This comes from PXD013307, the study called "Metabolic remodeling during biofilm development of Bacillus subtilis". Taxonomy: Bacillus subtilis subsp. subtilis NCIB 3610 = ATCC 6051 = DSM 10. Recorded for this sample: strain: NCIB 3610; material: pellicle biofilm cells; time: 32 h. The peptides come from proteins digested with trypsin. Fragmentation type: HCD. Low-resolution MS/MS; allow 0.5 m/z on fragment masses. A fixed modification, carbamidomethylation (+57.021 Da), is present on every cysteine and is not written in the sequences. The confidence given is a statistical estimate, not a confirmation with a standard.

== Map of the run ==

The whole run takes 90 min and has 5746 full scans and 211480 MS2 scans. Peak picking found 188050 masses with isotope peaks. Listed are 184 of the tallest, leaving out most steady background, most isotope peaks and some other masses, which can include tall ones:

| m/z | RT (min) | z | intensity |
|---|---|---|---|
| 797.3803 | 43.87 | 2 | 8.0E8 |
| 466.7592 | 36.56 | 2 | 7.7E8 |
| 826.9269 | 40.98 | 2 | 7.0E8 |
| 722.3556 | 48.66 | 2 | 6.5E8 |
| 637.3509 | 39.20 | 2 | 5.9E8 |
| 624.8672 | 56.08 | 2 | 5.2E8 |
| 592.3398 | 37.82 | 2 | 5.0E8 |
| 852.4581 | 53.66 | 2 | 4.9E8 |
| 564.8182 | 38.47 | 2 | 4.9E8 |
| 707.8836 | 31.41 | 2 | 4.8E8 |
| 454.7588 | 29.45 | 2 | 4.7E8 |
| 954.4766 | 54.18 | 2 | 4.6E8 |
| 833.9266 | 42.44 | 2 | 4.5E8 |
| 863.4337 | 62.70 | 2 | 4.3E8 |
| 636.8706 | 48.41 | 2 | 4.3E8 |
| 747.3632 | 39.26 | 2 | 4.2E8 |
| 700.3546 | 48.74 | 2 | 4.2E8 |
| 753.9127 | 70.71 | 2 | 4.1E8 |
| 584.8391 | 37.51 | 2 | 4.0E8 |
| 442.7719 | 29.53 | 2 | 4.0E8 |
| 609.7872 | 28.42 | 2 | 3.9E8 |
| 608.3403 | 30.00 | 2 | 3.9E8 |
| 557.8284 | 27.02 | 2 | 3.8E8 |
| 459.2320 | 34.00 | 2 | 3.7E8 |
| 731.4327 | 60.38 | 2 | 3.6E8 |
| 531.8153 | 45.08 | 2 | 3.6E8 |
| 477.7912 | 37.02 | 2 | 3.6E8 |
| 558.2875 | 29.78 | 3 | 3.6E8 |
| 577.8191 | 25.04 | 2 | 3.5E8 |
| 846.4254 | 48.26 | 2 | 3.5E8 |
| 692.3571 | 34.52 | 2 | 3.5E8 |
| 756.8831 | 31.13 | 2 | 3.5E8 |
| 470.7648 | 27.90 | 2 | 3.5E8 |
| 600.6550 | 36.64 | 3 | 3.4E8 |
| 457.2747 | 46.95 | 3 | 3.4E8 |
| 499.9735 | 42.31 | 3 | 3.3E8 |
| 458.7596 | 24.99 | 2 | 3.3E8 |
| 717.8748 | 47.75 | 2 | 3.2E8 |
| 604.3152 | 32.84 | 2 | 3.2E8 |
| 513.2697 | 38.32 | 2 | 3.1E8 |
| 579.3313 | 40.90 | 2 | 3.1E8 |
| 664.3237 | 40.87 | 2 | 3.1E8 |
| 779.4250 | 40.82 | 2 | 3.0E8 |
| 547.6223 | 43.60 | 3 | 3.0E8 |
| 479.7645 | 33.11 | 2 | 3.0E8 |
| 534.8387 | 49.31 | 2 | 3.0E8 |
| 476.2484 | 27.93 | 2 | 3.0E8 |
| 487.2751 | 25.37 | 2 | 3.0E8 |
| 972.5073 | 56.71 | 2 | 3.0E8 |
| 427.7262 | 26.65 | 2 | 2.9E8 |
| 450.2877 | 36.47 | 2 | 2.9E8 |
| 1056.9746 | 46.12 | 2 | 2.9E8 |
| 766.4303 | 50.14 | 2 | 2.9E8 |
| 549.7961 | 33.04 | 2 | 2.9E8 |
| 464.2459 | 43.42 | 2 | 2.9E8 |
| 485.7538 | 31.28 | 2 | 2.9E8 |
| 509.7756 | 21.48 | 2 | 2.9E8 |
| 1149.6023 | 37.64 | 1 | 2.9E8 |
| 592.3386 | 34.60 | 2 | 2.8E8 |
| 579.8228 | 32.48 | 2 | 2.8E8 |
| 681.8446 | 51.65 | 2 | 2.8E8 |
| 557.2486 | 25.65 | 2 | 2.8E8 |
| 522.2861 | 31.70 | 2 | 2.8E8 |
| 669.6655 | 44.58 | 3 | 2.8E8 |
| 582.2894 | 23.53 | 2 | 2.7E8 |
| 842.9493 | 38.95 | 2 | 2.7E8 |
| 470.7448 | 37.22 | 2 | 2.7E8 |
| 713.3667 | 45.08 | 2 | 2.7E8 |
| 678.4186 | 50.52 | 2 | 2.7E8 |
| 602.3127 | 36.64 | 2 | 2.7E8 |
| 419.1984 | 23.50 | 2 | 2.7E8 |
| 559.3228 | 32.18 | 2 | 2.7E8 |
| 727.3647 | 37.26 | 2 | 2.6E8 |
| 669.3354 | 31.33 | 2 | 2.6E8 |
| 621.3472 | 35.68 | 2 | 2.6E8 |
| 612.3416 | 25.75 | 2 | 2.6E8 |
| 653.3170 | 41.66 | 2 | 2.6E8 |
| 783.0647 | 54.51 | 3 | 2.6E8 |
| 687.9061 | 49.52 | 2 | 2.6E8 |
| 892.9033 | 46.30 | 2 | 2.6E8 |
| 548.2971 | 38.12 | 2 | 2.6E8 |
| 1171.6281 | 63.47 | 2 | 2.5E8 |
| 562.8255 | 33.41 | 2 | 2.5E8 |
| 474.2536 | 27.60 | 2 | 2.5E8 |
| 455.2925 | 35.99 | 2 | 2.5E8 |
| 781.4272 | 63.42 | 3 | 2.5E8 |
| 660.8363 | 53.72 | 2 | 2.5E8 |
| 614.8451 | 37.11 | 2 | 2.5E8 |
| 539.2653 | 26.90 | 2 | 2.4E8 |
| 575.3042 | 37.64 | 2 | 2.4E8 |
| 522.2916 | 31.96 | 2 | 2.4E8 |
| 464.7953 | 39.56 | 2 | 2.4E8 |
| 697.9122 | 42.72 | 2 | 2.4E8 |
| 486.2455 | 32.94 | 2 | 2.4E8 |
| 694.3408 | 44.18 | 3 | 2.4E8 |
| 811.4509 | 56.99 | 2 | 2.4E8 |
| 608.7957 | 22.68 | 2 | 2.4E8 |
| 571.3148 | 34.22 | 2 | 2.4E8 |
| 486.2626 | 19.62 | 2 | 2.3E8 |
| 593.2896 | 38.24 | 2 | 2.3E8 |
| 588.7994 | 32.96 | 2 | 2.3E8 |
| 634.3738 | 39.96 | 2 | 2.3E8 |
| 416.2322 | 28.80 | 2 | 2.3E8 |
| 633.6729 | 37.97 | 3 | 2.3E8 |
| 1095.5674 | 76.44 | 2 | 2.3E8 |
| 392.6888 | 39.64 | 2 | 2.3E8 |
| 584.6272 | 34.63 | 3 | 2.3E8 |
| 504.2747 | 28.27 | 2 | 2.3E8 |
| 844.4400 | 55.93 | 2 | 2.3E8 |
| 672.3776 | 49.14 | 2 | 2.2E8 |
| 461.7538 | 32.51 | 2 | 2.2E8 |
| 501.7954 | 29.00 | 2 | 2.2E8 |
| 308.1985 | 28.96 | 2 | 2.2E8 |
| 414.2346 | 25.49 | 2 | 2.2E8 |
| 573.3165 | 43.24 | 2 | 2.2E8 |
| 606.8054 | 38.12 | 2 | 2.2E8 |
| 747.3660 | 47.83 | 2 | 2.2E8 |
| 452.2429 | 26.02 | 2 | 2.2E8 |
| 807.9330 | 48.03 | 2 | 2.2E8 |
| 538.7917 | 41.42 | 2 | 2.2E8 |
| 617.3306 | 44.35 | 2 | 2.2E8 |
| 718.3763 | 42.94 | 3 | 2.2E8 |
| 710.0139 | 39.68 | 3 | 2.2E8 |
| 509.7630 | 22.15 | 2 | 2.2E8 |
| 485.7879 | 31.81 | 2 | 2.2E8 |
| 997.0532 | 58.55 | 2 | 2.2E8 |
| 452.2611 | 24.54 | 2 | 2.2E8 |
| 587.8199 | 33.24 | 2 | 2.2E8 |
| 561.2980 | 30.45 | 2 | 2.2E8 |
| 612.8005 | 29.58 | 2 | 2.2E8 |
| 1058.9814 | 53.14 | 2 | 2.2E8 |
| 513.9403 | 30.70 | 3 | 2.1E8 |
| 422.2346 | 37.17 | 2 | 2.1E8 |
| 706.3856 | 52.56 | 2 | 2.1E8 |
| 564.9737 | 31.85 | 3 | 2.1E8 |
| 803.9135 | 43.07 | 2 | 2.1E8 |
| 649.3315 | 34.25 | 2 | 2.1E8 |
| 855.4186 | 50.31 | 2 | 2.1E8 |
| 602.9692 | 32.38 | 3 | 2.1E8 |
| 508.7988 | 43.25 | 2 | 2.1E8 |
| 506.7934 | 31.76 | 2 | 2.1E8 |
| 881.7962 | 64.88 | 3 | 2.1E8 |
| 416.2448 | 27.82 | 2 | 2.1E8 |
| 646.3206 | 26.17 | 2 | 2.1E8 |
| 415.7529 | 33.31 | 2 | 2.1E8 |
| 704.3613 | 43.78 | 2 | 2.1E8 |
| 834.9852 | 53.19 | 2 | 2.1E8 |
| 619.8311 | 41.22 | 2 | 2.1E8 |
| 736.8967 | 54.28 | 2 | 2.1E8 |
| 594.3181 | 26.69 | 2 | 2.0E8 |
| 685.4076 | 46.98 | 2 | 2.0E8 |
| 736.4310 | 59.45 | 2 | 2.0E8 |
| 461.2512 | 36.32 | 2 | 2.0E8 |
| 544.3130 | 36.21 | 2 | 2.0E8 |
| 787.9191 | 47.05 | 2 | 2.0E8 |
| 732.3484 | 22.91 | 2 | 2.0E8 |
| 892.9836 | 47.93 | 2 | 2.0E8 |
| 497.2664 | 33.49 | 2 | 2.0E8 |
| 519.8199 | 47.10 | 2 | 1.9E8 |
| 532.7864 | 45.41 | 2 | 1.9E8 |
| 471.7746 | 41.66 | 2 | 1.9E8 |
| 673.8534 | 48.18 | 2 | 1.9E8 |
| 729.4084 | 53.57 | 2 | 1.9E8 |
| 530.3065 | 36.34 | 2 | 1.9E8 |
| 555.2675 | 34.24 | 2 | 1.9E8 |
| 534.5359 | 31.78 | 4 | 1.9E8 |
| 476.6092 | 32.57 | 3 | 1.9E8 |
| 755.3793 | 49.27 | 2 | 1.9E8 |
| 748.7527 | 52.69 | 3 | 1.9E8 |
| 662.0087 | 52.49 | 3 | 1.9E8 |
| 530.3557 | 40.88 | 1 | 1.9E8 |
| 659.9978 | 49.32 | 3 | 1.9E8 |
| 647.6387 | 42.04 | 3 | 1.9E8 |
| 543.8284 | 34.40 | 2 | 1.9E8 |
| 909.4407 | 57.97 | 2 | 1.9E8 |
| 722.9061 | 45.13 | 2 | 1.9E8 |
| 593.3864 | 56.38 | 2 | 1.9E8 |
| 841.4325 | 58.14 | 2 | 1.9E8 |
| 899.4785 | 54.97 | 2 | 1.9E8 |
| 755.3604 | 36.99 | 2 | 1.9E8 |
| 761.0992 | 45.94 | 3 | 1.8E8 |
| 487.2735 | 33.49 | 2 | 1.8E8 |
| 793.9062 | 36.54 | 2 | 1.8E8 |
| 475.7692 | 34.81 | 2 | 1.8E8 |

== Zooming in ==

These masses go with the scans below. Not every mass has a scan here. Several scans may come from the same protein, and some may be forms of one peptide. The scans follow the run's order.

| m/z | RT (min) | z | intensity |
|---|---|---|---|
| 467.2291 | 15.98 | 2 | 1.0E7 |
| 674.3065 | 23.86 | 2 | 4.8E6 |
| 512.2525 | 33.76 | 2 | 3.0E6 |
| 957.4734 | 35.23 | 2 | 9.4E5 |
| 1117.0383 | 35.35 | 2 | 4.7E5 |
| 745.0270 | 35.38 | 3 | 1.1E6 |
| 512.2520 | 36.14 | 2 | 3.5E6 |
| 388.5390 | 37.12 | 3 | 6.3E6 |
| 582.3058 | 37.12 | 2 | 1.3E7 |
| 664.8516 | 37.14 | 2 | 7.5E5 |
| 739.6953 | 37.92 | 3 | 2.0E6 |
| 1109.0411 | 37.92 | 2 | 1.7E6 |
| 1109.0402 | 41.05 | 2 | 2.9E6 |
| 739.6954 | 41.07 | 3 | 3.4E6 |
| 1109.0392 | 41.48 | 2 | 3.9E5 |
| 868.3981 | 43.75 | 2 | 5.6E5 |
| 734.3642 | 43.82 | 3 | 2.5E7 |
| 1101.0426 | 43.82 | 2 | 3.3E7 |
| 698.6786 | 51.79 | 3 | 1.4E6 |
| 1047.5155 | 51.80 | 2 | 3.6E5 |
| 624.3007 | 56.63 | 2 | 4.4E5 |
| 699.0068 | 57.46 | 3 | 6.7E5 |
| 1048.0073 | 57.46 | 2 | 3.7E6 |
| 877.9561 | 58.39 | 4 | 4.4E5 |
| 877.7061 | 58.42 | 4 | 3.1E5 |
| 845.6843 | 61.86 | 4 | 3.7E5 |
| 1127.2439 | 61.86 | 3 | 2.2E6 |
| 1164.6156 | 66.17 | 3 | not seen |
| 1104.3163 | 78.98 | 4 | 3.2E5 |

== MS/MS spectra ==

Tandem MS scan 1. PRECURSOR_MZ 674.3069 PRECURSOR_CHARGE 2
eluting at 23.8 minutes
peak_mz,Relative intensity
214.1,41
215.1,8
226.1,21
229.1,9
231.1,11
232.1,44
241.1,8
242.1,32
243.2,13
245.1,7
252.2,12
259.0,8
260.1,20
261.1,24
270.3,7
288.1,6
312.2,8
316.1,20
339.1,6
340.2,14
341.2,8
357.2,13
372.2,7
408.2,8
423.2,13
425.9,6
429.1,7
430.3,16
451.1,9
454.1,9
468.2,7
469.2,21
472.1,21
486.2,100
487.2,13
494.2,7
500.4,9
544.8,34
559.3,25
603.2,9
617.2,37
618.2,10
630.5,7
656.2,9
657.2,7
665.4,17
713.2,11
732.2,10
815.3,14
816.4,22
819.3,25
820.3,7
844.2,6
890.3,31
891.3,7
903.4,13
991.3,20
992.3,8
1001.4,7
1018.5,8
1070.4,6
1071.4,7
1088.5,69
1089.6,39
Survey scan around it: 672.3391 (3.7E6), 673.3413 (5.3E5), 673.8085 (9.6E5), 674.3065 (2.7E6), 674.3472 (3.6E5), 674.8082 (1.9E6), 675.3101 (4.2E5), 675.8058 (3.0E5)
Best match: QMPTASDMPQNK (0.99)
Peak annotations: 261.1 [y2], 486.2 [y4], 617.2 [y5], 732.2 [y6], 819.3 [y7], 890.3 [y8], 991.3 [y9], 1088.5 [y10], 544.8 [y10++], 260.1 [b2], 372.2 [y3-NH3], 468.2 [y4-H2O], 469.2 [y4-NH3], 1071.4 [y10-NH3], 242.1 [b2-H2O], 339.1 [b3-H2O], 713.2 [b7-H2O], 844.2 [b8-H2O], 232.1 [a2], 665.4 [precursor-H2O++], 487.2 [y4 iso1], 618.2 [y5 iso1], 820.3 [y7 iso1], 891.3 [y8 iso1], 992.3 [y9 iso1], 1089.6 [y10 iso1]

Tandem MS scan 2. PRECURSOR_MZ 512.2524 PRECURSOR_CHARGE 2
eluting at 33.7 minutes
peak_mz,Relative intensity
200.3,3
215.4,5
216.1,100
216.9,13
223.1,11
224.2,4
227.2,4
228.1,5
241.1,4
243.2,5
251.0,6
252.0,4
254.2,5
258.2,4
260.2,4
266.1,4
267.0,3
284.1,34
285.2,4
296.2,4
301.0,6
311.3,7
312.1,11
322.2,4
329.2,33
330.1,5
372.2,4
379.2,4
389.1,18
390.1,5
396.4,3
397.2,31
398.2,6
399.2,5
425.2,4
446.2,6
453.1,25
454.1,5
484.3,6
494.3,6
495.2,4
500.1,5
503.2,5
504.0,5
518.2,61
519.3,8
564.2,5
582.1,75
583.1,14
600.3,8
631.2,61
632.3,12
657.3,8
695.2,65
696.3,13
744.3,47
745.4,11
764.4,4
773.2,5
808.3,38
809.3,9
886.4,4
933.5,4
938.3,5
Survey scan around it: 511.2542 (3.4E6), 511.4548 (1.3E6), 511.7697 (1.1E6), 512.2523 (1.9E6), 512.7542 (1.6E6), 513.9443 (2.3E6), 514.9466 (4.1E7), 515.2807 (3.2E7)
Best match: TNLLEMM[Oxidation]R (0.85); TNLLEM[Oxidation]MR (0.15)
Positional isomers that this scan does not fully resolve.
Peak annotations under the best match: 322.2 [y2], 453.1 [y3], 582.1 [y4], 695.2 [y5], 808.3 [y6], 216.1 [b2], 329.2 [b3], 564.2 [y4-H2O], 311.3 [b3-H2O], 312.1 [b3-NH3], 425.2 [b4-NH3], 301.0 [a3], 454.1 [y3 iso1], 583.1 [y4 iso1], 696.3 [y5 iso1], 809.3 [y6 iso1]

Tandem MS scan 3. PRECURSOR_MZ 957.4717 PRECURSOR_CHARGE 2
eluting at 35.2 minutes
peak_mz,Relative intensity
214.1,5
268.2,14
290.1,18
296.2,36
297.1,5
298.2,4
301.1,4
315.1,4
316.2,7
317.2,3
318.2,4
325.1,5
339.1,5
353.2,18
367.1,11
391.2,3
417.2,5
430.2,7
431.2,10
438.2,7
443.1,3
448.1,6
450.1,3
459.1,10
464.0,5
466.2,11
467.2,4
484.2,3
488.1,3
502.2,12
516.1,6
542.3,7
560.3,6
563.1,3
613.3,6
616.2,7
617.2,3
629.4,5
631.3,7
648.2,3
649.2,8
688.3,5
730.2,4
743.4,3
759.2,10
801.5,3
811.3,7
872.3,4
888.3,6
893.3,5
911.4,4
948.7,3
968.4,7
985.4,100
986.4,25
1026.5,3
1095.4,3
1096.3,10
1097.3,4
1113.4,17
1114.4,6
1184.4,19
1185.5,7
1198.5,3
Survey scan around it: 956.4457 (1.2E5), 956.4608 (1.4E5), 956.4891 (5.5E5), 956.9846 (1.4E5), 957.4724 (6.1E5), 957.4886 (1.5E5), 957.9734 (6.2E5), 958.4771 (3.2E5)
Best match: GIPVVYTAQPGSQNPDDR (0.99)
Peak annotations: 290.1 [y2], 502.2 [y4], 616.2 [y5], 888.3 [y8], 985.4 [y9], 1113.4 [y10], 1184.4 [y11], 268.2 [b3], 367.1 [b4], 466.2 [b5], 629.4 [b6], 801.5 [b8], 1026.5 [b10], 968.4 [y9-NH3], 1095.4 [y10-H2O], 911.4 [b9-H2O], 438.2 [a5], 467.2 [b5 iso1], 617.2 [y5 iso1], 986.4 [y9 iso1], 1114.4 [y10 iso1], 1185.5 [y11 iso1]

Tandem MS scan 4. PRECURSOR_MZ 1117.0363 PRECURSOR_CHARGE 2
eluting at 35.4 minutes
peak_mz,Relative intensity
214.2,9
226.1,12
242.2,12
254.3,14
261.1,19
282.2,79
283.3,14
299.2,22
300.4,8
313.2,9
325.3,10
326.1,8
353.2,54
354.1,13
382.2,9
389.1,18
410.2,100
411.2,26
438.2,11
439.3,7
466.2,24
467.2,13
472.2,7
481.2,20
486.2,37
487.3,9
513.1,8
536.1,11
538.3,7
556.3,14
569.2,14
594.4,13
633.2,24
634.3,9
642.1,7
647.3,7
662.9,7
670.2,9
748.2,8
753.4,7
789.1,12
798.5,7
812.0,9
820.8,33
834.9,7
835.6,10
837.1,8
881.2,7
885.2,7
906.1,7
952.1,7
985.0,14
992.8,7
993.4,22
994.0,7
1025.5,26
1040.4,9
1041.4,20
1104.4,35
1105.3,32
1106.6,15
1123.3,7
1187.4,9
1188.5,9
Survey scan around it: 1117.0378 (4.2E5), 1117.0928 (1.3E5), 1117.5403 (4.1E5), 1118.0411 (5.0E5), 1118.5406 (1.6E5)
Best match: AIPAIQPYQM[Oxidation]PTASDM[Oxidation]PQNK (0.99)
Peak annotations: 261.1 [y2], 389.1 [y3], 486.2 [y4], 633.2 [y5], 748.2 [y6], 1104.4 [y10], 820.8 [y14++], 282.2 [b3], 353.2 [b4], 466.2 [b5], 594.4 [b6], 254.3 [a3], 438.2 [a5], 354.1 [b4 iso1], 487.3 [y4 iso1], 634.3 [y5 iso1]

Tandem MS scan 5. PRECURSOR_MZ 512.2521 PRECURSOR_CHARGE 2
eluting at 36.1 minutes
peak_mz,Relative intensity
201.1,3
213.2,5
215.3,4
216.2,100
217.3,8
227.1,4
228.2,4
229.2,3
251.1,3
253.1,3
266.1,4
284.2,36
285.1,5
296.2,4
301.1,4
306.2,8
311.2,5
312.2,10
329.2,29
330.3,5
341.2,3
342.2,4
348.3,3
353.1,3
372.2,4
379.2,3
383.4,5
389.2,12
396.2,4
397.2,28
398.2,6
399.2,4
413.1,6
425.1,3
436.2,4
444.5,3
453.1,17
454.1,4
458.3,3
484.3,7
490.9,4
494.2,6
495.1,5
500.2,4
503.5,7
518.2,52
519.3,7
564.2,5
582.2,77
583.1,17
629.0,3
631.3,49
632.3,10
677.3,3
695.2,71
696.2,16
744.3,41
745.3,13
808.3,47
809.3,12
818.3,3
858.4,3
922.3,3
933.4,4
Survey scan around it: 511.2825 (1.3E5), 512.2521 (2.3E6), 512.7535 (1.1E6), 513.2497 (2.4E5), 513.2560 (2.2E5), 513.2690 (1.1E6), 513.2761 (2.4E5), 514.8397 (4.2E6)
Same precursor as scan 2, but 2 min later. A modification may sit on another residue here, which would move the fragments between the two sites. Shared peaks include that scan's b2, b3, y3, y4, y5 and y6.
Best match: TNLLEM[Oxidation]MR (0.90); TNLLEMM[Oxidation]R (0.05)
Positional isomers that this scan does not fully resolve.
Peak annotations under the best match: 306.2 [y2], 453.1 [y3], 582.2 [y4], 695.2 [y5], 808.3 [y6], 922.3 [y7], 216.2 [b2], 329.2 [b3], 564.2 [y4-H2O], 677.3 [y5-H2O], 311.2 [b3-H2O], 312.2 [b3-NH3], 425.1 [b4-NH3], 301.1 [a3], 454.1 [y3 iso1], 583.1 [y4 iso1], 696.2 [y5 iso1], 809.3 [y6 iso1]

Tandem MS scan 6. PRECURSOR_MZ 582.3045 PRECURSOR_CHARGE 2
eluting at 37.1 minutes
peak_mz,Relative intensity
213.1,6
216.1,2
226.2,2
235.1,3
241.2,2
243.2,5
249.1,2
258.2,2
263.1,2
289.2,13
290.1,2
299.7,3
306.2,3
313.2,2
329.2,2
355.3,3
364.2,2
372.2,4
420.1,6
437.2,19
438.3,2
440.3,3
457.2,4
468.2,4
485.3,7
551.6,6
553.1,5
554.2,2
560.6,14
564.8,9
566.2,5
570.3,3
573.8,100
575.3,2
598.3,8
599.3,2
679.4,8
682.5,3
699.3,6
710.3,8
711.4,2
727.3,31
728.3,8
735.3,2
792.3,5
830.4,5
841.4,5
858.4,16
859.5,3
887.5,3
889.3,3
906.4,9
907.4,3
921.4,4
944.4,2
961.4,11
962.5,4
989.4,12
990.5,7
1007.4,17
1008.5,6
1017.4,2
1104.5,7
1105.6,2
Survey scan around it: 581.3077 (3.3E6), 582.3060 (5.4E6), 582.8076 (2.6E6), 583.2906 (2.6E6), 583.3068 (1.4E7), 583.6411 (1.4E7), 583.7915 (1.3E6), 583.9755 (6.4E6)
Best match: RTNLLEMMR (0.99)
Peak annotations: 306.2 [y2], 437.2 [y3], 566.2 [y4], 679.4 [y5], 792.3 [y6], 906.4 [y7], 1007.4 [y8], 258.2 [b2], 372.2 [b3], 485.3 [b4], 598.3 [b5], 727.3 [b6], 858.4 [b7], 989.4 [b8], 289.2 [y2-NH3], 420.1 [y3-NH3], 889.3 [y7-NH3], 241.2 [b2-NH3], 468.2 [b4-NH3], 710.3 [b6-NH3], 841.4 [b7-NH3], 961.4 [a8], 438.3 [y3 iso1], 599.3 [b5 iso1], 711.4 [b6-NH3 iso1], 728.3 [b6 iso1], 859.5 [b7 iso1], 907.4 [y7 iso1], 1008.5 [y8 iso1]

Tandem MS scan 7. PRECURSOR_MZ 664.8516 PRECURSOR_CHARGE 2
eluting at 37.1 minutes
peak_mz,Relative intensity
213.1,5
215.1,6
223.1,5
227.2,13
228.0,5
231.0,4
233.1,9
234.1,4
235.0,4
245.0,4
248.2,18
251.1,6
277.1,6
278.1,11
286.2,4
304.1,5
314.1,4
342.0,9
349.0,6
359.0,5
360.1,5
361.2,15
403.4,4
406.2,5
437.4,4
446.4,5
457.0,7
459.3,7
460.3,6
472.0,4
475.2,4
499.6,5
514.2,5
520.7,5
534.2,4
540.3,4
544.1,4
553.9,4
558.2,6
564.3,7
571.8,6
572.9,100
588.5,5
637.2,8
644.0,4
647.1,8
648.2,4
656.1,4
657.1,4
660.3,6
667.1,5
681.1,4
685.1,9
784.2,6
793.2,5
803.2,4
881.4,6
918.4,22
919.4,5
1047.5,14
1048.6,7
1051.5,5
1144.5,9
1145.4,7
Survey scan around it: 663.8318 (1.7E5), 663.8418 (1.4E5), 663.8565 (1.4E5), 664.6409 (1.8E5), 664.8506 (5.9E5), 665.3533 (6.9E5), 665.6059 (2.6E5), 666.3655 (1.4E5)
Best match: LAPEDDDLVLTK (0.99)
Peak annotations: 248.2 [y2], 361.2 [y3], 918.4 [y8], 1047.5 [y9], 1144.5 [y10], 572.9 [y10++], 919.4 [y8 iso1], 1048.6 [y9 iso1], 1145.4 [y10 iso1]

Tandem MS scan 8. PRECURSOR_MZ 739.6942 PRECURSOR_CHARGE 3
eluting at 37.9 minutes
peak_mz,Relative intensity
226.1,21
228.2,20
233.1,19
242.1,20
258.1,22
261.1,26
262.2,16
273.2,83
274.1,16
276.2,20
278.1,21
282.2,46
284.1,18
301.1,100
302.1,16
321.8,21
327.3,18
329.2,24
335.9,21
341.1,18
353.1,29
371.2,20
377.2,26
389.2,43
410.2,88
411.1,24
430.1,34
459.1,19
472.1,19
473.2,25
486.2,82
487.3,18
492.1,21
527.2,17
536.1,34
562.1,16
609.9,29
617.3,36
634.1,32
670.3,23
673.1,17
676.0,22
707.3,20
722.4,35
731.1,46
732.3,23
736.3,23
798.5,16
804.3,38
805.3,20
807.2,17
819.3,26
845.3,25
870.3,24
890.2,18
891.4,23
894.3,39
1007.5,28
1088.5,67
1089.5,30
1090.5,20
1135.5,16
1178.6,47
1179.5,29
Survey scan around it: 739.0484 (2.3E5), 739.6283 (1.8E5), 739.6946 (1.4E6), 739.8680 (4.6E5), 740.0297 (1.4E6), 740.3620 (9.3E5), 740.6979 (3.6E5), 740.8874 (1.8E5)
Compared with scan 4, this peptide measures about 16.00 Da lighter. The peaks in common include that scan's b3, b4, y2, y3 and y4. Shifted by that mass: that scan's y5 to 617.3, y6 to 732.3, y10 to 1088.5.
Best match: AIPAIQPYQM[Oxidation]PTASDMPQNK (0.98)
Peak annotations: 261.1 [y2], 389.2 [y3], 486.2 [y4], 617.3 [y5], 732.3 [y6], 819.3 [y7], 410.2 [y7++], 1088.5 [y10], 282.2 [b3], 353.1 [b4], 371.2 [y3-H2O], 487.3 [y4 iso1], 1089.5 [y10 iso1]

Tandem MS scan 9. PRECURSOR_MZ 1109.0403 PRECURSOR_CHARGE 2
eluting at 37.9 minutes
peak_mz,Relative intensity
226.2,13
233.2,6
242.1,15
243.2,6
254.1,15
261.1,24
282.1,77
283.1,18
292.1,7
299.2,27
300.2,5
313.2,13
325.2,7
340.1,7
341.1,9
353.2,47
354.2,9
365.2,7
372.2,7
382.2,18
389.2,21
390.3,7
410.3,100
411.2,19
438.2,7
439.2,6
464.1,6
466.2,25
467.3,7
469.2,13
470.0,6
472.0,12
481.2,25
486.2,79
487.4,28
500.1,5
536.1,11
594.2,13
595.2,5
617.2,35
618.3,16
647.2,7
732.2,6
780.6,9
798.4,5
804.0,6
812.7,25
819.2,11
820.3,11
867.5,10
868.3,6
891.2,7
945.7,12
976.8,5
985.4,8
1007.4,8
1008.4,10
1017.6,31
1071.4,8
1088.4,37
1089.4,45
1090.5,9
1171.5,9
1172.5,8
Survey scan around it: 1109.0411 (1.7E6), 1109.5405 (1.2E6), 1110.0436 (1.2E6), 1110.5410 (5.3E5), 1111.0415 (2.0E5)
Same neutral mass as scan 8, at another charge and at about the same time. Recurring here: that scan's b3, b4, y2, y3, y4, y5, y6 and y10.
Best match: AIPAIQPYQM[Oxidation]PTASDMPQNK (0.99)
Peak annotations: 261.1 [y2], 389.2 [y3], 486.2 [y4], 617.2 [y5], 732.2 [y6], 1088.4 [y10], 282.1 [b3], 353.2 [b4], 466.2 [b5], 594.2 [b6], 372.2 [y3-NH3], 469.2 [y4-NH3], 1071.4 [y10-NH3], 867.5 [y15-H2O++], 254.1 [a3], 325.2 [a4], 354.2 [b4 iso1], 390.3 [y3 iso1], 467.3 [b5 iso1], 595.2 [b6 iso1]

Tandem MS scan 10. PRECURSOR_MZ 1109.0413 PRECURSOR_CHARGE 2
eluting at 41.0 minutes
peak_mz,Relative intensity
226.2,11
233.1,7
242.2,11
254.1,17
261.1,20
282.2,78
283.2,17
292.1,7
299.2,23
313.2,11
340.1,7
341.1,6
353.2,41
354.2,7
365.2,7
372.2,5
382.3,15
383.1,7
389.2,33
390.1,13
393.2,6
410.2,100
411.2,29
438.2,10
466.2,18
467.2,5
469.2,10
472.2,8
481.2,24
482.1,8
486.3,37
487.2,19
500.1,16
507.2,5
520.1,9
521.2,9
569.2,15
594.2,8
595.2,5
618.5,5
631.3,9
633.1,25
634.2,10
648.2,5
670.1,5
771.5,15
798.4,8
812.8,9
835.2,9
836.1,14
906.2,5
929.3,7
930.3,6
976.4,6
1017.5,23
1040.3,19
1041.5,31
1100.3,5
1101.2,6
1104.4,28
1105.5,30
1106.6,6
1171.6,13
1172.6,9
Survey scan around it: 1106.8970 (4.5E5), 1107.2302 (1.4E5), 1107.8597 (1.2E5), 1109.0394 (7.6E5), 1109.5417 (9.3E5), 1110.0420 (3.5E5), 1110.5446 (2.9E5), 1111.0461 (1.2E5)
Same precursor as scan 9, but 3 min later. A modification may sit on another residue here, which would move the fragments between the two sites. Recurring here: that scan's b3, b4, b5, b6, y2, y3 and y4.
Best match: AIPAIQPYQMPTASDM[Oxidation]PQNK (0.99)
Peak annotations: 261.1 [y2], 389.2 [y3], 486.3 [y4], 835.2 [y7], 906.2 [y8], 1104.4 [y10], 618.5 [y11++], 812.8 [y14++], 282.2 [b3], 353.2 [b4], 466.2 [b5], 594.2 [b6], 372.2 [y3-NH3], 469.2 [y4-NH3], 254.1 [a3], 438.2 [a5], 354.2 [b4 iso1], 467.2 [b5 iso1]

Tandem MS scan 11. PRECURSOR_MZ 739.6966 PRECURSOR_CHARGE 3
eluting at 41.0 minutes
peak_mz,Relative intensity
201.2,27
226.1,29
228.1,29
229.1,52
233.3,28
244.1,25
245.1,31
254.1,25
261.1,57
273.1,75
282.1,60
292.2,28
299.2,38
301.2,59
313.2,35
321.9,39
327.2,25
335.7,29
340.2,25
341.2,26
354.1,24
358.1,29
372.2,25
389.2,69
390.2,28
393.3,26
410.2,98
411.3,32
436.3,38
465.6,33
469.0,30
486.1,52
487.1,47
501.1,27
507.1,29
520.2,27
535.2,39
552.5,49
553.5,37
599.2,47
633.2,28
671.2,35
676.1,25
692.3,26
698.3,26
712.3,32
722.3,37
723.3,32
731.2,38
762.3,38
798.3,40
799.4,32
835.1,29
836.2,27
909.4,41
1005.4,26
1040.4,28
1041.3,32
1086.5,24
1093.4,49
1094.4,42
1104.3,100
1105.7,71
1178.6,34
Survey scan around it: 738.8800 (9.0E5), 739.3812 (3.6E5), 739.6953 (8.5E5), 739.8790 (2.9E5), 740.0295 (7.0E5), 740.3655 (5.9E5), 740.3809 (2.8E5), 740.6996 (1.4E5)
The same neutral mass as scan 10, at another charge and at about the same time. Shared peaks include scan 10's b3, y2, y3, y4 and y10.
Best match: AIPAIQPYQMPTASDM[Oxidation]PQNK (0.90)
Peak annotations: 261.1 [y2], 389.2 [y3], 486.1 [y4], 633.2 [y5], 1104.3 [y10], 552.5 [y10++], 282.1 [b3], 692.3 [b13++], 372.2 [y3-NH3], 254.1 [a3], 244.1 [y2-NH3 or y4++]

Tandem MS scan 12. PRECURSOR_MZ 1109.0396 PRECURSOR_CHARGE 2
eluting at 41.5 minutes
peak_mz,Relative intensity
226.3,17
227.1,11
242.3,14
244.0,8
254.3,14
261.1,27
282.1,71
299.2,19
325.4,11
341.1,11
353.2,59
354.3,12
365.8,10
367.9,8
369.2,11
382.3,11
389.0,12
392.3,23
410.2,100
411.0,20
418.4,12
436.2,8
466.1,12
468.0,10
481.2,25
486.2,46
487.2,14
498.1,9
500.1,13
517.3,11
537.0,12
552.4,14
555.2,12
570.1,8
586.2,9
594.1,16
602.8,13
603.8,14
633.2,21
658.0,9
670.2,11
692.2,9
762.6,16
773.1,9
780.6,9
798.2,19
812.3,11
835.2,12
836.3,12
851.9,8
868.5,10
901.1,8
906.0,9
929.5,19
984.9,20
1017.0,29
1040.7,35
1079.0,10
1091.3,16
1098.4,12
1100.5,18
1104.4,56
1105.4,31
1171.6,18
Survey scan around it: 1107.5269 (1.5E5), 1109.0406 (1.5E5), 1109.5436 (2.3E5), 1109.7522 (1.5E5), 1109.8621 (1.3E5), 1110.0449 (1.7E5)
The same precursor as scan 9, but 4 min later. A modification may sit on another residue here, which would move the fragments between the two sites. The peaks in common include scan 9's b3, b4, b5, y2, y3 and y4.
Best match: AIPAIQPYQMPTASDM[Oxidation]PQNK (0.99)
Peak annotations: 261.1 [y2], 389.0 [y3], 486.2 [y4], 633.2 [y5], 835.2 [y7], 1104.4 [y10], 812.3 [y14++], 1017.0 [y18++], 282.1 [b3], 353.2 [b4], 466.1 [b5], 354.3 [b4 iso1], 487.2 [y4 iso1], 1105.4 [y10 iso1]

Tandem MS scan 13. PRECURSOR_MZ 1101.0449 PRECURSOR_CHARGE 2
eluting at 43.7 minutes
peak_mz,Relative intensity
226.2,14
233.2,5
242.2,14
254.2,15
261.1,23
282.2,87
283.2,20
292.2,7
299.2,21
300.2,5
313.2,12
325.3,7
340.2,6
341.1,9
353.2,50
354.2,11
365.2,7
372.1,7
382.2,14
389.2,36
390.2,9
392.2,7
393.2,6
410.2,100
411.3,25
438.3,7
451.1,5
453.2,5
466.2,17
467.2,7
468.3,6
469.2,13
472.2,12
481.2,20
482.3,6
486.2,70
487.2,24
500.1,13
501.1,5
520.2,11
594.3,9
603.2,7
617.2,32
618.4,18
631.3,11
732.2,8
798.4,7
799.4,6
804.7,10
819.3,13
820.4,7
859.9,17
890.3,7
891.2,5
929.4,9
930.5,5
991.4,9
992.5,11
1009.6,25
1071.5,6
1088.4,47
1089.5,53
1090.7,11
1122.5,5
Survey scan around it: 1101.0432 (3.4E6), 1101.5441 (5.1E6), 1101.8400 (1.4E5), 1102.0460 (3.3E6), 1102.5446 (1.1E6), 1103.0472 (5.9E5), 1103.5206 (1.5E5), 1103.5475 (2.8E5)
Against scan 8, the neutral mass is about 15.99 Da lighter. The peaks in common include that scan's b4, y2, y3, y4, y5, y6, y7 and y10.
Best match: AIPAIQPYQMPTASDMPQNK (0.99)
Peak annotations: 261.1 [y2], 389.2 [y3], 486.2 [y4], 617.2 [y5], 732.2 [y6], 819.3 [y7], 890.3 [y8], 991.4 [y9], 1088.4 [y10], 282.2 [b3], 353.2 [b4], 466.2 [b5], 594.3 [b6], 372.1 [y3-NH3], 469.2 [y4-NH3], 1071.5 [y10-NH3], 254.2 [a3], 325.3 [a4], 438.3 [a5], 354.2 [b4 iso1], 390.2 [y3 iso1], 467.2 [b5 iso1], 487.2 [y4 iso1], 820.4 [y7 iso1]

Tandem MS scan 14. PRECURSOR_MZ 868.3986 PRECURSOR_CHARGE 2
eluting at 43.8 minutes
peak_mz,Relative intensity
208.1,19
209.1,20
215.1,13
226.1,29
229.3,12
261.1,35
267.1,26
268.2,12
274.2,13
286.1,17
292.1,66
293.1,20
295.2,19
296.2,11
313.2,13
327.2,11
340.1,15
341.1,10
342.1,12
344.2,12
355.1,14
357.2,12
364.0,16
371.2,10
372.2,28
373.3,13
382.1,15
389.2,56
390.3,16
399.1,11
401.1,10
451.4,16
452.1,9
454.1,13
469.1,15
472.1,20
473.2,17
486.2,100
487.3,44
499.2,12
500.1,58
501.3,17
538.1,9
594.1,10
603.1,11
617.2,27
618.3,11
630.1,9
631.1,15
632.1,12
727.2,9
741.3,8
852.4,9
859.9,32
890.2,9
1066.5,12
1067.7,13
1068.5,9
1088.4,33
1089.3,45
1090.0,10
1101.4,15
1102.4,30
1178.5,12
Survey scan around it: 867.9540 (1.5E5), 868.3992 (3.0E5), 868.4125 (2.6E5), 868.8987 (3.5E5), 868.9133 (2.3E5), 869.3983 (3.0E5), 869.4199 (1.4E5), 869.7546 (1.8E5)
Relative to scan 1, this peptide measures about 388.18 Da heavier. Shared peaks include scan 1's y2, y4, y5 and y10.
Best match: QPYQMPTASDMPQNK (0.99)
Peak annotations: 261.1 [y2], 486.2 [y4], 617.2 [y5], 1088.4 [y10], 226.1 [b2], 208.1 [b2-H2O], 209.1 [b2-NH3], 499.2 [b4-H2O], 500.1 [b4-NH3], 1101.4 [b10-H2O], 1102.4 [b10-NH3], 371.2 [b3-H2O or y3-H2O], 372.2 [b3-NH3 or y3-NH3], 389.2 [y3 or b3], 487.3 [y4 iso1], 501.3 [b4-NH3 iso1], 618.3 [y5 iso1]

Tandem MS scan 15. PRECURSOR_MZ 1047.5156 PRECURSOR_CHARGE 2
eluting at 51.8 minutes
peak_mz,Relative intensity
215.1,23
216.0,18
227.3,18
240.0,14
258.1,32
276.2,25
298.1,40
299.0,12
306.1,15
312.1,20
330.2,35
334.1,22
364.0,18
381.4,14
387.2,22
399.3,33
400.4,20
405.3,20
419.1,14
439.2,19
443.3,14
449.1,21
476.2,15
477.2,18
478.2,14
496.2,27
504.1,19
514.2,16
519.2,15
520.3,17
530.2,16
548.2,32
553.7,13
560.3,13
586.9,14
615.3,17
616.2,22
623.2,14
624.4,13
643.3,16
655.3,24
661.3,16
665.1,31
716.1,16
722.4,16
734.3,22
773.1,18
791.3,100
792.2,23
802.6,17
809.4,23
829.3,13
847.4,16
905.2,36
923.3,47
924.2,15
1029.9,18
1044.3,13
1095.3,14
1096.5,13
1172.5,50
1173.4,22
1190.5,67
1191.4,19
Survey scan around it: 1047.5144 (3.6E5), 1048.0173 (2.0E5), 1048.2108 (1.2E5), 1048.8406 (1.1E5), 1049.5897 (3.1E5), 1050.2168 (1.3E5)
Best match: ALLTDFWGPGLNSGPYEEK (0.99)
Peak annotations: 276.2 [y2], 405.3 [y3], 665.1 [y5], 722.4 [y6], 809.4 [y7], 923.3 [y8], 1190.5 [y11], 298.1 [b3], 399.3 [b4], 514.2 [b5], 661.3 [b6], 847.4 [b7], 258.1 [y2-H2O], 387.2 [y3-H2O], 496.2 [b5-H2O], 643.3 [b6-H2O], 829.3 [b7-H2O], 791.3 [y7-H2O or y14++], 924.2 [y8 iso1], 1191.4 [y11 iso1]

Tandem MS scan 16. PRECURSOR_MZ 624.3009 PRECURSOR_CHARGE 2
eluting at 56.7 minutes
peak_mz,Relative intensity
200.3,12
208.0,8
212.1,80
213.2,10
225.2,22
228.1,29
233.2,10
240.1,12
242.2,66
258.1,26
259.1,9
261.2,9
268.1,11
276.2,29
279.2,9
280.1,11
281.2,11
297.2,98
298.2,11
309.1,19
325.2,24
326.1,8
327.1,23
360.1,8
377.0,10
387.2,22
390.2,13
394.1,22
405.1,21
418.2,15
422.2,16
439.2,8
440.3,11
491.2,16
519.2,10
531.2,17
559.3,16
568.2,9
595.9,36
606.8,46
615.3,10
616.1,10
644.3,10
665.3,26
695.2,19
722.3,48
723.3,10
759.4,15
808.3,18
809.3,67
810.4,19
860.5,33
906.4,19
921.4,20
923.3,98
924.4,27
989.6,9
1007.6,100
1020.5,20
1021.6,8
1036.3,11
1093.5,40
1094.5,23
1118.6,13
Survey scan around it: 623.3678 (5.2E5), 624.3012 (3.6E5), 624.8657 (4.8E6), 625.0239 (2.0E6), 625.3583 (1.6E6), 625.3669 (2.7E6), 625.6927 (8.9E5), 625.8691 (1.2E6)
Compared with scan 15, this peptide measures about 846.43 Da lighter. Shared peaks include that scan's y2, y3, y5, y6, y7 and y8.
Best match: GPGLNSGPYEEK (0.99)
Peak annotations: 276.2 [y2], 405.1 [y3], 568.2 [y4], 665.3 [y5], 722.3 [y6], 809.3 [y7], 923.3 [y8], 1036.3 [y9], 1093.5 [y10], 595.9 [y11++], 212.1 [b3], 325.2 [b4], 439.2 [b5], 258.1 [y2-H2O], 387.2 [y3-H2O], 906.4 [y8-NH3], 422.2 [b5-NH3], 297.2 [a4], 615.3 [precursor-H2O++], 723.3 [y6 iso1], 810.4 [y7 iso1], 924.4 [y8 iso1], 1094.5 [y10 iso1]

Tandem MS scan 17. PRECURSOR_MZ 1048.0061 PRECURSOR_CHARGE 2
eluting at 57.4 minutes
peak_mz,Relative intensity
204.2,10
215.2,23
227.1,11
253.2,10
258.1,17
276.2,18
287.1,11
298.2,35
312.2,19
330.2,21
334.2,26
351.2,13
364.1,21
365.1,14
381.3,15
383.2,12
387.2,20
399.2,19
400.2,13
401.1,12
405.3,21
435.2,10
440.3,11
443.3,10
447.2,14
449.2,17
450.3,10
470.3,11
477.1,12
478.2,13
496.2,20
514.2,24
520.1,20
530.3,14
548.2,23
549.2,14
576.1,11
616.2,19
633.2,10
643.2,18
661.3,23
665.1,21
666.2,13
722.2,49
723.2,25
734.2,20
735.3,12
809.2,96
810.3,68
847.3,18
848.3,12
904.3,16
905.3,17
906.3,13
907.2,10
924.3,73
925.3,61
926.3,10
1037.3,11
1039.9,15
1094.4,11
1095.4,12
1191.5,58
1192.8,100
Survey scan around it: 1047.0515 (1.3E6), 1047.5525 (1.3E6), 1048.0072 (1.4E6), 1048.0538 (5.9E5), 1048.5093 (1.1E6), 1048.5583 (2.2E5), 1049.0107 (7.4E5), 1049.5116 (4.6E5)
Compared with scan 15, the neutral mass is about 0.98 Da heavier. Shared peaks include that scan's b5, b6, b7, y2, y3, y5, y6 and y7.
Best match: ALLTDFWGPGLN[Deamidated]SGPYEEK (0.95)
Peak annotations: 276.2 [y2], 405.3 [y3], 665.1 [y5], 722.2 [y6], 809.2 [y7], 924.3 [y8], 1037.3 [y9], 1094.4 [y10], 1191.5 [y11], 298.2 [b3], 399.2 [b4], 514.2 [b5], 661.3 [b6], 847.3 [b7], 904.3 [b8], 496.2 [b5-H2O], 643.2 [b6-H2O], 633.2 [a6], 723.2 [y6 iso1], 848.3 [b7 iso1]

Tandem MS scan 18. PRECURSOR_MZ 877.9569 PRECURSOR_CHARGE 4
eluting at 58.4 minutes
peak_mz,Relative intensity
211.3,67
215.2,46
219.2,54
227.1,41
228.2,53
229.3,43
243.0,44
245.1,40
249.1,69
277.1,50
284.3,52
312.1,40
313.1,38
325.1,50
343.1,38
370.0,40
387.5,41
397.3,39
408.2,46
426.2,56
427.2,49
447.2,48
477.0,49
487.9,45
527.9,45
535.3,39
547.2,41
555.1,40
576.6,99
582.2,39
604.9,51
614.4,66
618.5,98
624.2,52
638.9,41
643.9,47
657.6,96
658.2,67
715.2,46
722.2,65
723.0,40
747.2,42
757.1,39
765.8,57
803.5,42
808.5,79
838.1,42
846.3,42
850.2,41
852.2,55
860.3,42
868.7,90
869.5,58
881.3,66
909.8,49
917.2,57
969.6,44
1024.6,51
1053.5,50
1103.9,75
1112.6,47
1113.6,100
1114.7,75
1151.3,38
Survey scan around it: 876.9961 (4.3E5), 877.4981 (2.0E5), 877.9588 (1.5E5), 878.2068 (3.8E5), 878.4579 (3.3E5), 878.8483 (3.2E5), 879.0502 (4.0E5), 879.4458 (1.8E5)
Best match: none found

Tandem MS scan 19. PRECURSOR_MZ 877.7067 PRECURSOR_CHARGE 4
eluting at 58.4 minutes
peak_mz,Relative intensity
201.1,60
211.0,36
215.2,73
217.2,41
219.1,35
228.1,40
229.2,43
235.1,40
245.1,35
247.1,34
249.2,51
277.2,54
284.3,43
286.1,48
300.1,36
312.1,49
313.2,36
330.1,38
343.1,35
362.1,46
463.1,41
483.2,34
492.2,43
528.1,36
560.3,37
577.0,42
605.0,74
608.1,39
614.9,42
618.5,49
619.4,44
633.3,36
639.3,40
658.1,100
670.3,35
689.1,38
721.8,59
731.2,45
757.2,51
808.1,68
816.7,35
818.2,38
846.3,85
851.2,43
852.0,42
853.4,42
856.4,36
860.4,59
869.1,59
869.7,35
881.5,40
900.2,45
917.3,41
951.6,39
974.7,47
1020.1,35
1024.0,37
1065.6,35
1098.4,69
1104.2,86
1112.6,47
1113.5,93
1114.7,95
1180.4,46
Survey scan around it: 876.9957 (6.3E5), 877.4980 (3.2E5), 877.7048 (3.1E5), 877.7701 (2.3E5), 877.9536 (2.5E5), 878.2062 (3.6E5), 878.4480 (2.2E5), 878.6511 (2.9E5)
Best match: AVLLIHDM[Oxidation]QNYFVDAFTAGASPVTELSANIRK (0.90)
Peak annotations: 808.1 [y16++], 881.5 [y17++], 917.3 [y18++], 974.7 [y19++], 1024.0 [y20++], 284.3 [b3]

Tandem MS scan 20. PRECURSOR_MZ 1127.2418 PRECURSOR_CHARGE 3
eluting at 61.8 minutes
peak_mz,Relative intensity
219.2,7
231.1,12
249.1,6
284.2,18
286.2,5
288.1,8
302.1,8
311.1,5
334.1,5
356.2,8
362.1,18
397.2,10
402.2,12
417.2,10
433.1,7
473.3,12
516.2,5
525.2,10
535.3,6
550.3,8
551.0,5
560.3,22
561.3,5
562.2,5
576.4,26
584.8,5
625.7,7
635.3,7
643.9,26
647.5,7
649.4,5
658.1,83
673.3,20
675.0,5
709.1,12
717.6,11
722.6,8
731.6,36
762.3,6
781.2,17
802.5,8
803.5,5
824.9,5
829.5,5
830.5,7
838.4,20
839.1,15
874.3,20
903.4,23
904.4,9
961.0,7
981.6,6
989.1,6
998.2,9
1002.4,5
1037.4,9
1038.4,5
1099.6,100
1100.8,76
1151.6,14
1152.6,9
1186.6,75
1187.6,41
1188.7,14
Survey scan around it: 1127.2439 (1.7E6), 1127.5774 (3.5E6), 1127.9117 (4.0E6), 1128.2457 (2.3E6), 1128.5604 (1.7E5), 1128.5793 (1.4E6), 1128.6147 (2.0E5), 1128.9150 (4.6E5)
Best match: AVLLIHDM[Oxidation]QNYFVDAFTAGASPVTELSANIR (0.99)
Peak annotations: 288.1 [y2], 402.2 [y3], 473.3 [y4], 560.3 [y5], 673.3 [y6], 802.5 [y7], 903.4 [y8], 1002.4 [y9], 1099.6 [y10], 550.3 [y10++], 1186.6 [y11], 284.2 [b3], 397.2 [b4], 647.5 [b6], 762.3 [b7], 1037.4 [b9], 1151.6 [b10], 576.4 [b10++], 731.6 [b12++], 838.4 [b14++], 874.3 [b15++], 998.2 [b17++], 658.1 [b11++ or y13++], 561.3 [y5 iso1], 904.4 [y8 iso1], 1038.4 [b9 iso1], 1152.6 [b10 iso1], 1187.6 [y11 iso1]

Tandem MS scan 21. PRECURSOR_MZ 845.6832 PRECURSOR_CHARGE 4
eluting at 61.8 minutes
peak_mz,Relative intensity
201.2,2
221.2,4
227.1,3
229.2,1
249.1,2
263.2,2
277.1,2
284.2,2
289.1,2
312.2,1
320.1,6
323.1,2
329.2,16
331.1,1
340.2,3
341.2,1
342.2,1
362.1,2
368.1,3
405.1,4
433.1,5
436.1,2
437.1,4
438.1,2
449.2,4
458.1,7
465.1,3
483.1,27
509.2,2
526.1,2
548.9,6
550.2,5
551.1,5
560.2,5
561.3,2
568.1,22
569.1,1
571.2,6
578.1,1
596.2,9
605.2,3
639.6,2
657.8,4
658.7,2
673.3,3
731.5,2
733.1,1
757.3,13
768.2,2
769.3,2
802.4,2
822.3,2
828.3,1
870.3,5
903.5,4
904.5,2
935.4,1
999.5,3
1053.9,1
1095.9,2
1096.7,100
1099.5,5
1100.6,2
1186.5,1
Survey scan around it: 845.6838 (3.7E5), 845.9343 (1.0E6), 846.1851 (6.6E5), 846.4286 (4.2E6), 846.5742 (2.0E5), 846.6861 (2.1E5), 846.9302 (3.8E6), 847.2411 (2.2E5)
The same neutral mass as scan 20, at another charge and at about the same time. Recurring here: that scan's b12++, y5, y6, y7, y8, y10 and y10++.
Best match: AVLLIHDM[Oxidation]QNYFVDAFTAGASPVTELSANIR (0.90)
Peak annotations: 560.2 [y5], 673.3 [y6], 802.4 [y7], 903.5 [y8], 1099.5 [y10], 550.2 [y10++], 731.5 [b12++], 561.3 [y5 iso1], 904.5 [y8 iso1], 1100.6 [y10 iso1]

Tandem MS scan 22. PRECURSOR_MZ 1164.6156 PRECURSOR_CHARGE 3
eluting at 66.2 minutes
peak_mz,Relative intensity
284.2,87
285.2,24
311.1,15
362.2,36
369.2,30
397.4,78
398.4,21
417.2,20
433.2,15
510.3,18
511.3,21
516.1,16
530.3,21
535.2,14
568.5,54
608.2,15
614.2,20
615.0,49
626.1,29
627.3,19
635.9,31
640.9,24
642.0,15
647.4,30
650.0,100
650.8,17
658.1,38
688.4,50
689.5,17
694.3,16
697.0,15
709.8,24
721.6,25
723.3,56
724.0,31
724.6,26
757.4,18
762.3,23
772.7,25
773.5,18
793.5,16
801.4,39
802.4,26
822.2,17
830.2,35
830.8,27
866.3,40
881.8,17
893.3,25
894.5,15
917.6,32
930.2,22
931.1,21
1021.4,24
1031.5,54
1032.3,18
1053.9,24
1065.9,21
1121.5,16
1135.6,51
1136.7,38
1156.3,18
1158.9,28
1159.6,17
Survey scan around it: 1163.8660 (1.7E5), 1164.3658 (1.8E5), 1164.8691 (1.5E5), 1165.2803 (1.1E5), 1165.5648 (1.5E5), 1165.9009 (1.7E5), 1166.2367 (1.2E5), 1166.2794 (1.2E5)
Compared with scan 20, the neutral mass is about 112.12 Da heavier. The peaks in common include that scan's b3, b4, b6 and b7. Moved by the same mass, divided by the ion's charge: that scan's b17++ to 1053.9 (b19++ here).
Best match: AVLLIHDMQNYFVDAFTAGASPVTELSANIRK (0.90)
Peak annotations: 530.3 [y4], 688.4 [y6], 801.4 [y7], 1031.5 [y9], 658.1 [y12++], 881.8 [y17++], 284.2 [b3], 397.4 [b4], 510.3 [b5], 647.4 [b6], 762.3 [b7], 1021.4 [b9], 511.3 [b9++], 1135.6 [b10], 568.5 [b10++], 723.3 [b12++], 866.3 [b15++], 1053.9 [b19++], 650.0 [b11++ or y19+++], 1158.9 [precursor-H2O+++], 398.4 [b4 iso1], 689.5 [y6 iso1], 802.4 [y7 iso1], 1136.7 [b10 iso1]

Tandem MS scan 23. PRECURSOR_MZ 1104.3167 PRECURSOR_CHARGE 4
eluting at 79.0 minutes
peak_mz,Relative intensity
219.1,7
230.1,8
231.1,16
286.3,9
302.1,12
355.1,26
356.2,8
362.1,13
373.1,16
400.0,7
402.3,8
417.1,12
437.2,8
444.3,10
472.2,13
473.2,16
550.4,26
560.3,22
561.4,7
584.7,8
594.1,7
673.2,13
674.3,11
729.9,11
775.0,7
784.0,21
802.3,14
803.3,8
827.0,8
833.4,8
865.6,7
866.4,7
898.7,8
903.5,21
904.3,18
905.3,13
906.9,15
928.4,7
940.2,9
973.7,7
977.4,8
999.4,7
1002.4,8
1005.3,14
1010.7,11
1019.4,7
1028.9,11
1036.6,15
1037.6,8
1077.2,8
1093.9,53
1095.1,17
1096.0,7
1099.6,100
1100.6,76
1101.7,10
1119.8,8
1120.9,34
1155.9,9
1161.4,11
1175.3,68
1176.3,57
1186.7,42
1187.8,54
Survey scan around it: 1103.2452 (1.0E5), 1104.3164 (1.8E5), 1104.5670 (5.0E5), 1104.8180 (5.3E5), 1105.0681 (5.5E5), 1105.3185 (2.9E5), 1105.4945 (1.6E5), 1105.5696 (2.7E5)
Relative to scan 21, the neutral mass is about 1034.53 Da heavier. Recurring here: that scan's y5, y6, y7, y8, y10 and y10++.
Best match: VSWVPDPNRAVLLIHDMQNYFVDAFTAGASPVTELSANIR (0.90)
Peak annotations: 402.3 [y3], 473.2 [y4], 560.3 [y5], 673.2 [y6], 802.3 [y7], 903.5 [y8], 1002.4 [y9], 1099.6 [y10], 550.4 [y10++], 1186.7 [y11], 373.1 [b3], 472.2 [b4], 906.9 [b16++], 1036.6 [b18++], 1093.9 [b19++], 1175.3 [b20++], 784.0 [b20+++], 1010.7 [b26+++], 355.1 [b3-H2O], 444.3 [a4], 356.2 [b3-H2O iso1], 561.4 [y5 iso1], 803.3 [y7 iso1], 1100.6 [y10 iso1]

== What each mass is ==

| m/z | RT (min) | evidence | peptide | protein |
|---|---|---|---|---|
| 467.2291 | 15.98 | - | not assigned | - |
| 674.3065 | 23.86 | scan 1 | QMPTASDMPQNK | dhbB |
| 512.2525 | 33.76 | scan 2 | TNLLEMM[Oxidation]R (site uncertain) | dhbB |
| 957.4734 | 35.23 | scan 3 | GIPVVYTAQPGSQNPDDR | dhbB |
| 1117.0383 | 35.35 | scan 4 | AIPAIQPYQM[Oxidation]PTASDM[Oxidation]PQNK | dhbB |
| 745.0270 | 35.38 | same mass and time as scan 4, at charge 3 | AIPAIQPYQM[Oxidation]PTASDM[Oxidation]PQNK | dhbB |
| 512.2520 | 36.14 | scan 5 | TNLLEM[Oxidation]MR (site uncertain) | dhbB |
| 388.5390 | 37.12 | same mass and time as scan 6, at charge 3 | RTNLLEMMR | dhbB |
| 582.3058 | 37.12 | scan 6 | RTNLLEMMR | dhbB |
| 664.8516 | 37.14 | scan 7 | LAPEDDDLVLTK | dhbB |
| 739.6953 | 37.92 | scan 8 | AIPAIQPYQM[Oxidation]PTASDMPQNK | dhbB |
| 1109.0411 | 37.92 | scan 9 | AIPAIQPYQM[Oxidation]PTASDMPQNK | dhbB |
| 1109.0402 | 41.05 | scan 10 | AIPAIQPYQMPTASDM[Oxidation]PQNK | dhbB |
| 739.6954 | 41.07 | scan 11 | AIPAIQPYQMPTASDM[Oxidation]PQNK | dhbB |
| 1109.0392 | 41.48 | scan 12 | AIPAIQPYQMPTASDM[Oxidation]PQNK | dhbB |
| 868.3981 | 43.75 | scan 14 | QPYQMPTASDMPQNK | dhbB |
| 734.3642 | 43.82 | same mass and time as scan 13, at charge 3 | AIPAIQPYQMPTASDMPQNK | dhbB |
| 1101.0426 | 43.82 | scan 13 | AIPAIQPYQMPTASDMPQNK | dhbB |
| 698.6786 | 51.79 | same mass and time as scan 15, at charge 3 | ALLTDFWGPGLNSGPYEEK | dhbB |
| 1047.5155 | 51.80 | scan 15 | ALLTDFWGPGLNSGPYEEK | dhbB |
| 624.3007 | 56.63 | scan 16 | GPGLNSGPYEEK | dhbB |
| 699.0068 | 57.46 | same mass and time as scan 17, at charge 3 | ALLTDFWGPGLN[Deamidated]SGPYEEK | dhbB |
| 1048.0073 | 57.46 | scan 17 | ALLTDFWGPGLN[Deamidated]SGPYEEK | dhbB |
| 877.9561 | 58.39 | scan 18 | not assigned | - |
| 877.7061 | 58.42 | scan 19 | AVLLIHDM[Oxidation]QNYFVDAFTAGASPVTELSANIRK | dhbB |
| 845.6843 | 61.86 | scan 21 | AVLLIHDM[Oxidation]QNYFVDAFTAGASPVTELSANIR | dhbB |
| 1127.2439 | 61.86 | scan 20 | AVLLIHDM[Oxidation]QNYFVDAFTAGASPVTELSANIR | dhbB |
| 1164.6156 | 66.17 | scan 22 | AVLLIHDMQNYFVDAFTAGASPVTELSANIRK | dhbB |
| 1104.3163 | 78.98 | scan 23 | VSWVPDPNRAVLLIHDMQNYFVDAFTAGASPVTELSANIR | dhbB |

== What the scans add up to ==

- Scans 1, 2, 3, 4, 5, 6, 7, 8, 9, 10, 11, 12, 13, 14, 15, 16, 17, 19, 20, 21, 22 and 23: 12 peptides of Isochorismatase (dhbB, P45743). These scans cover residues 2-62, 71-107, 112-123 and 131-139 of its 312 residues.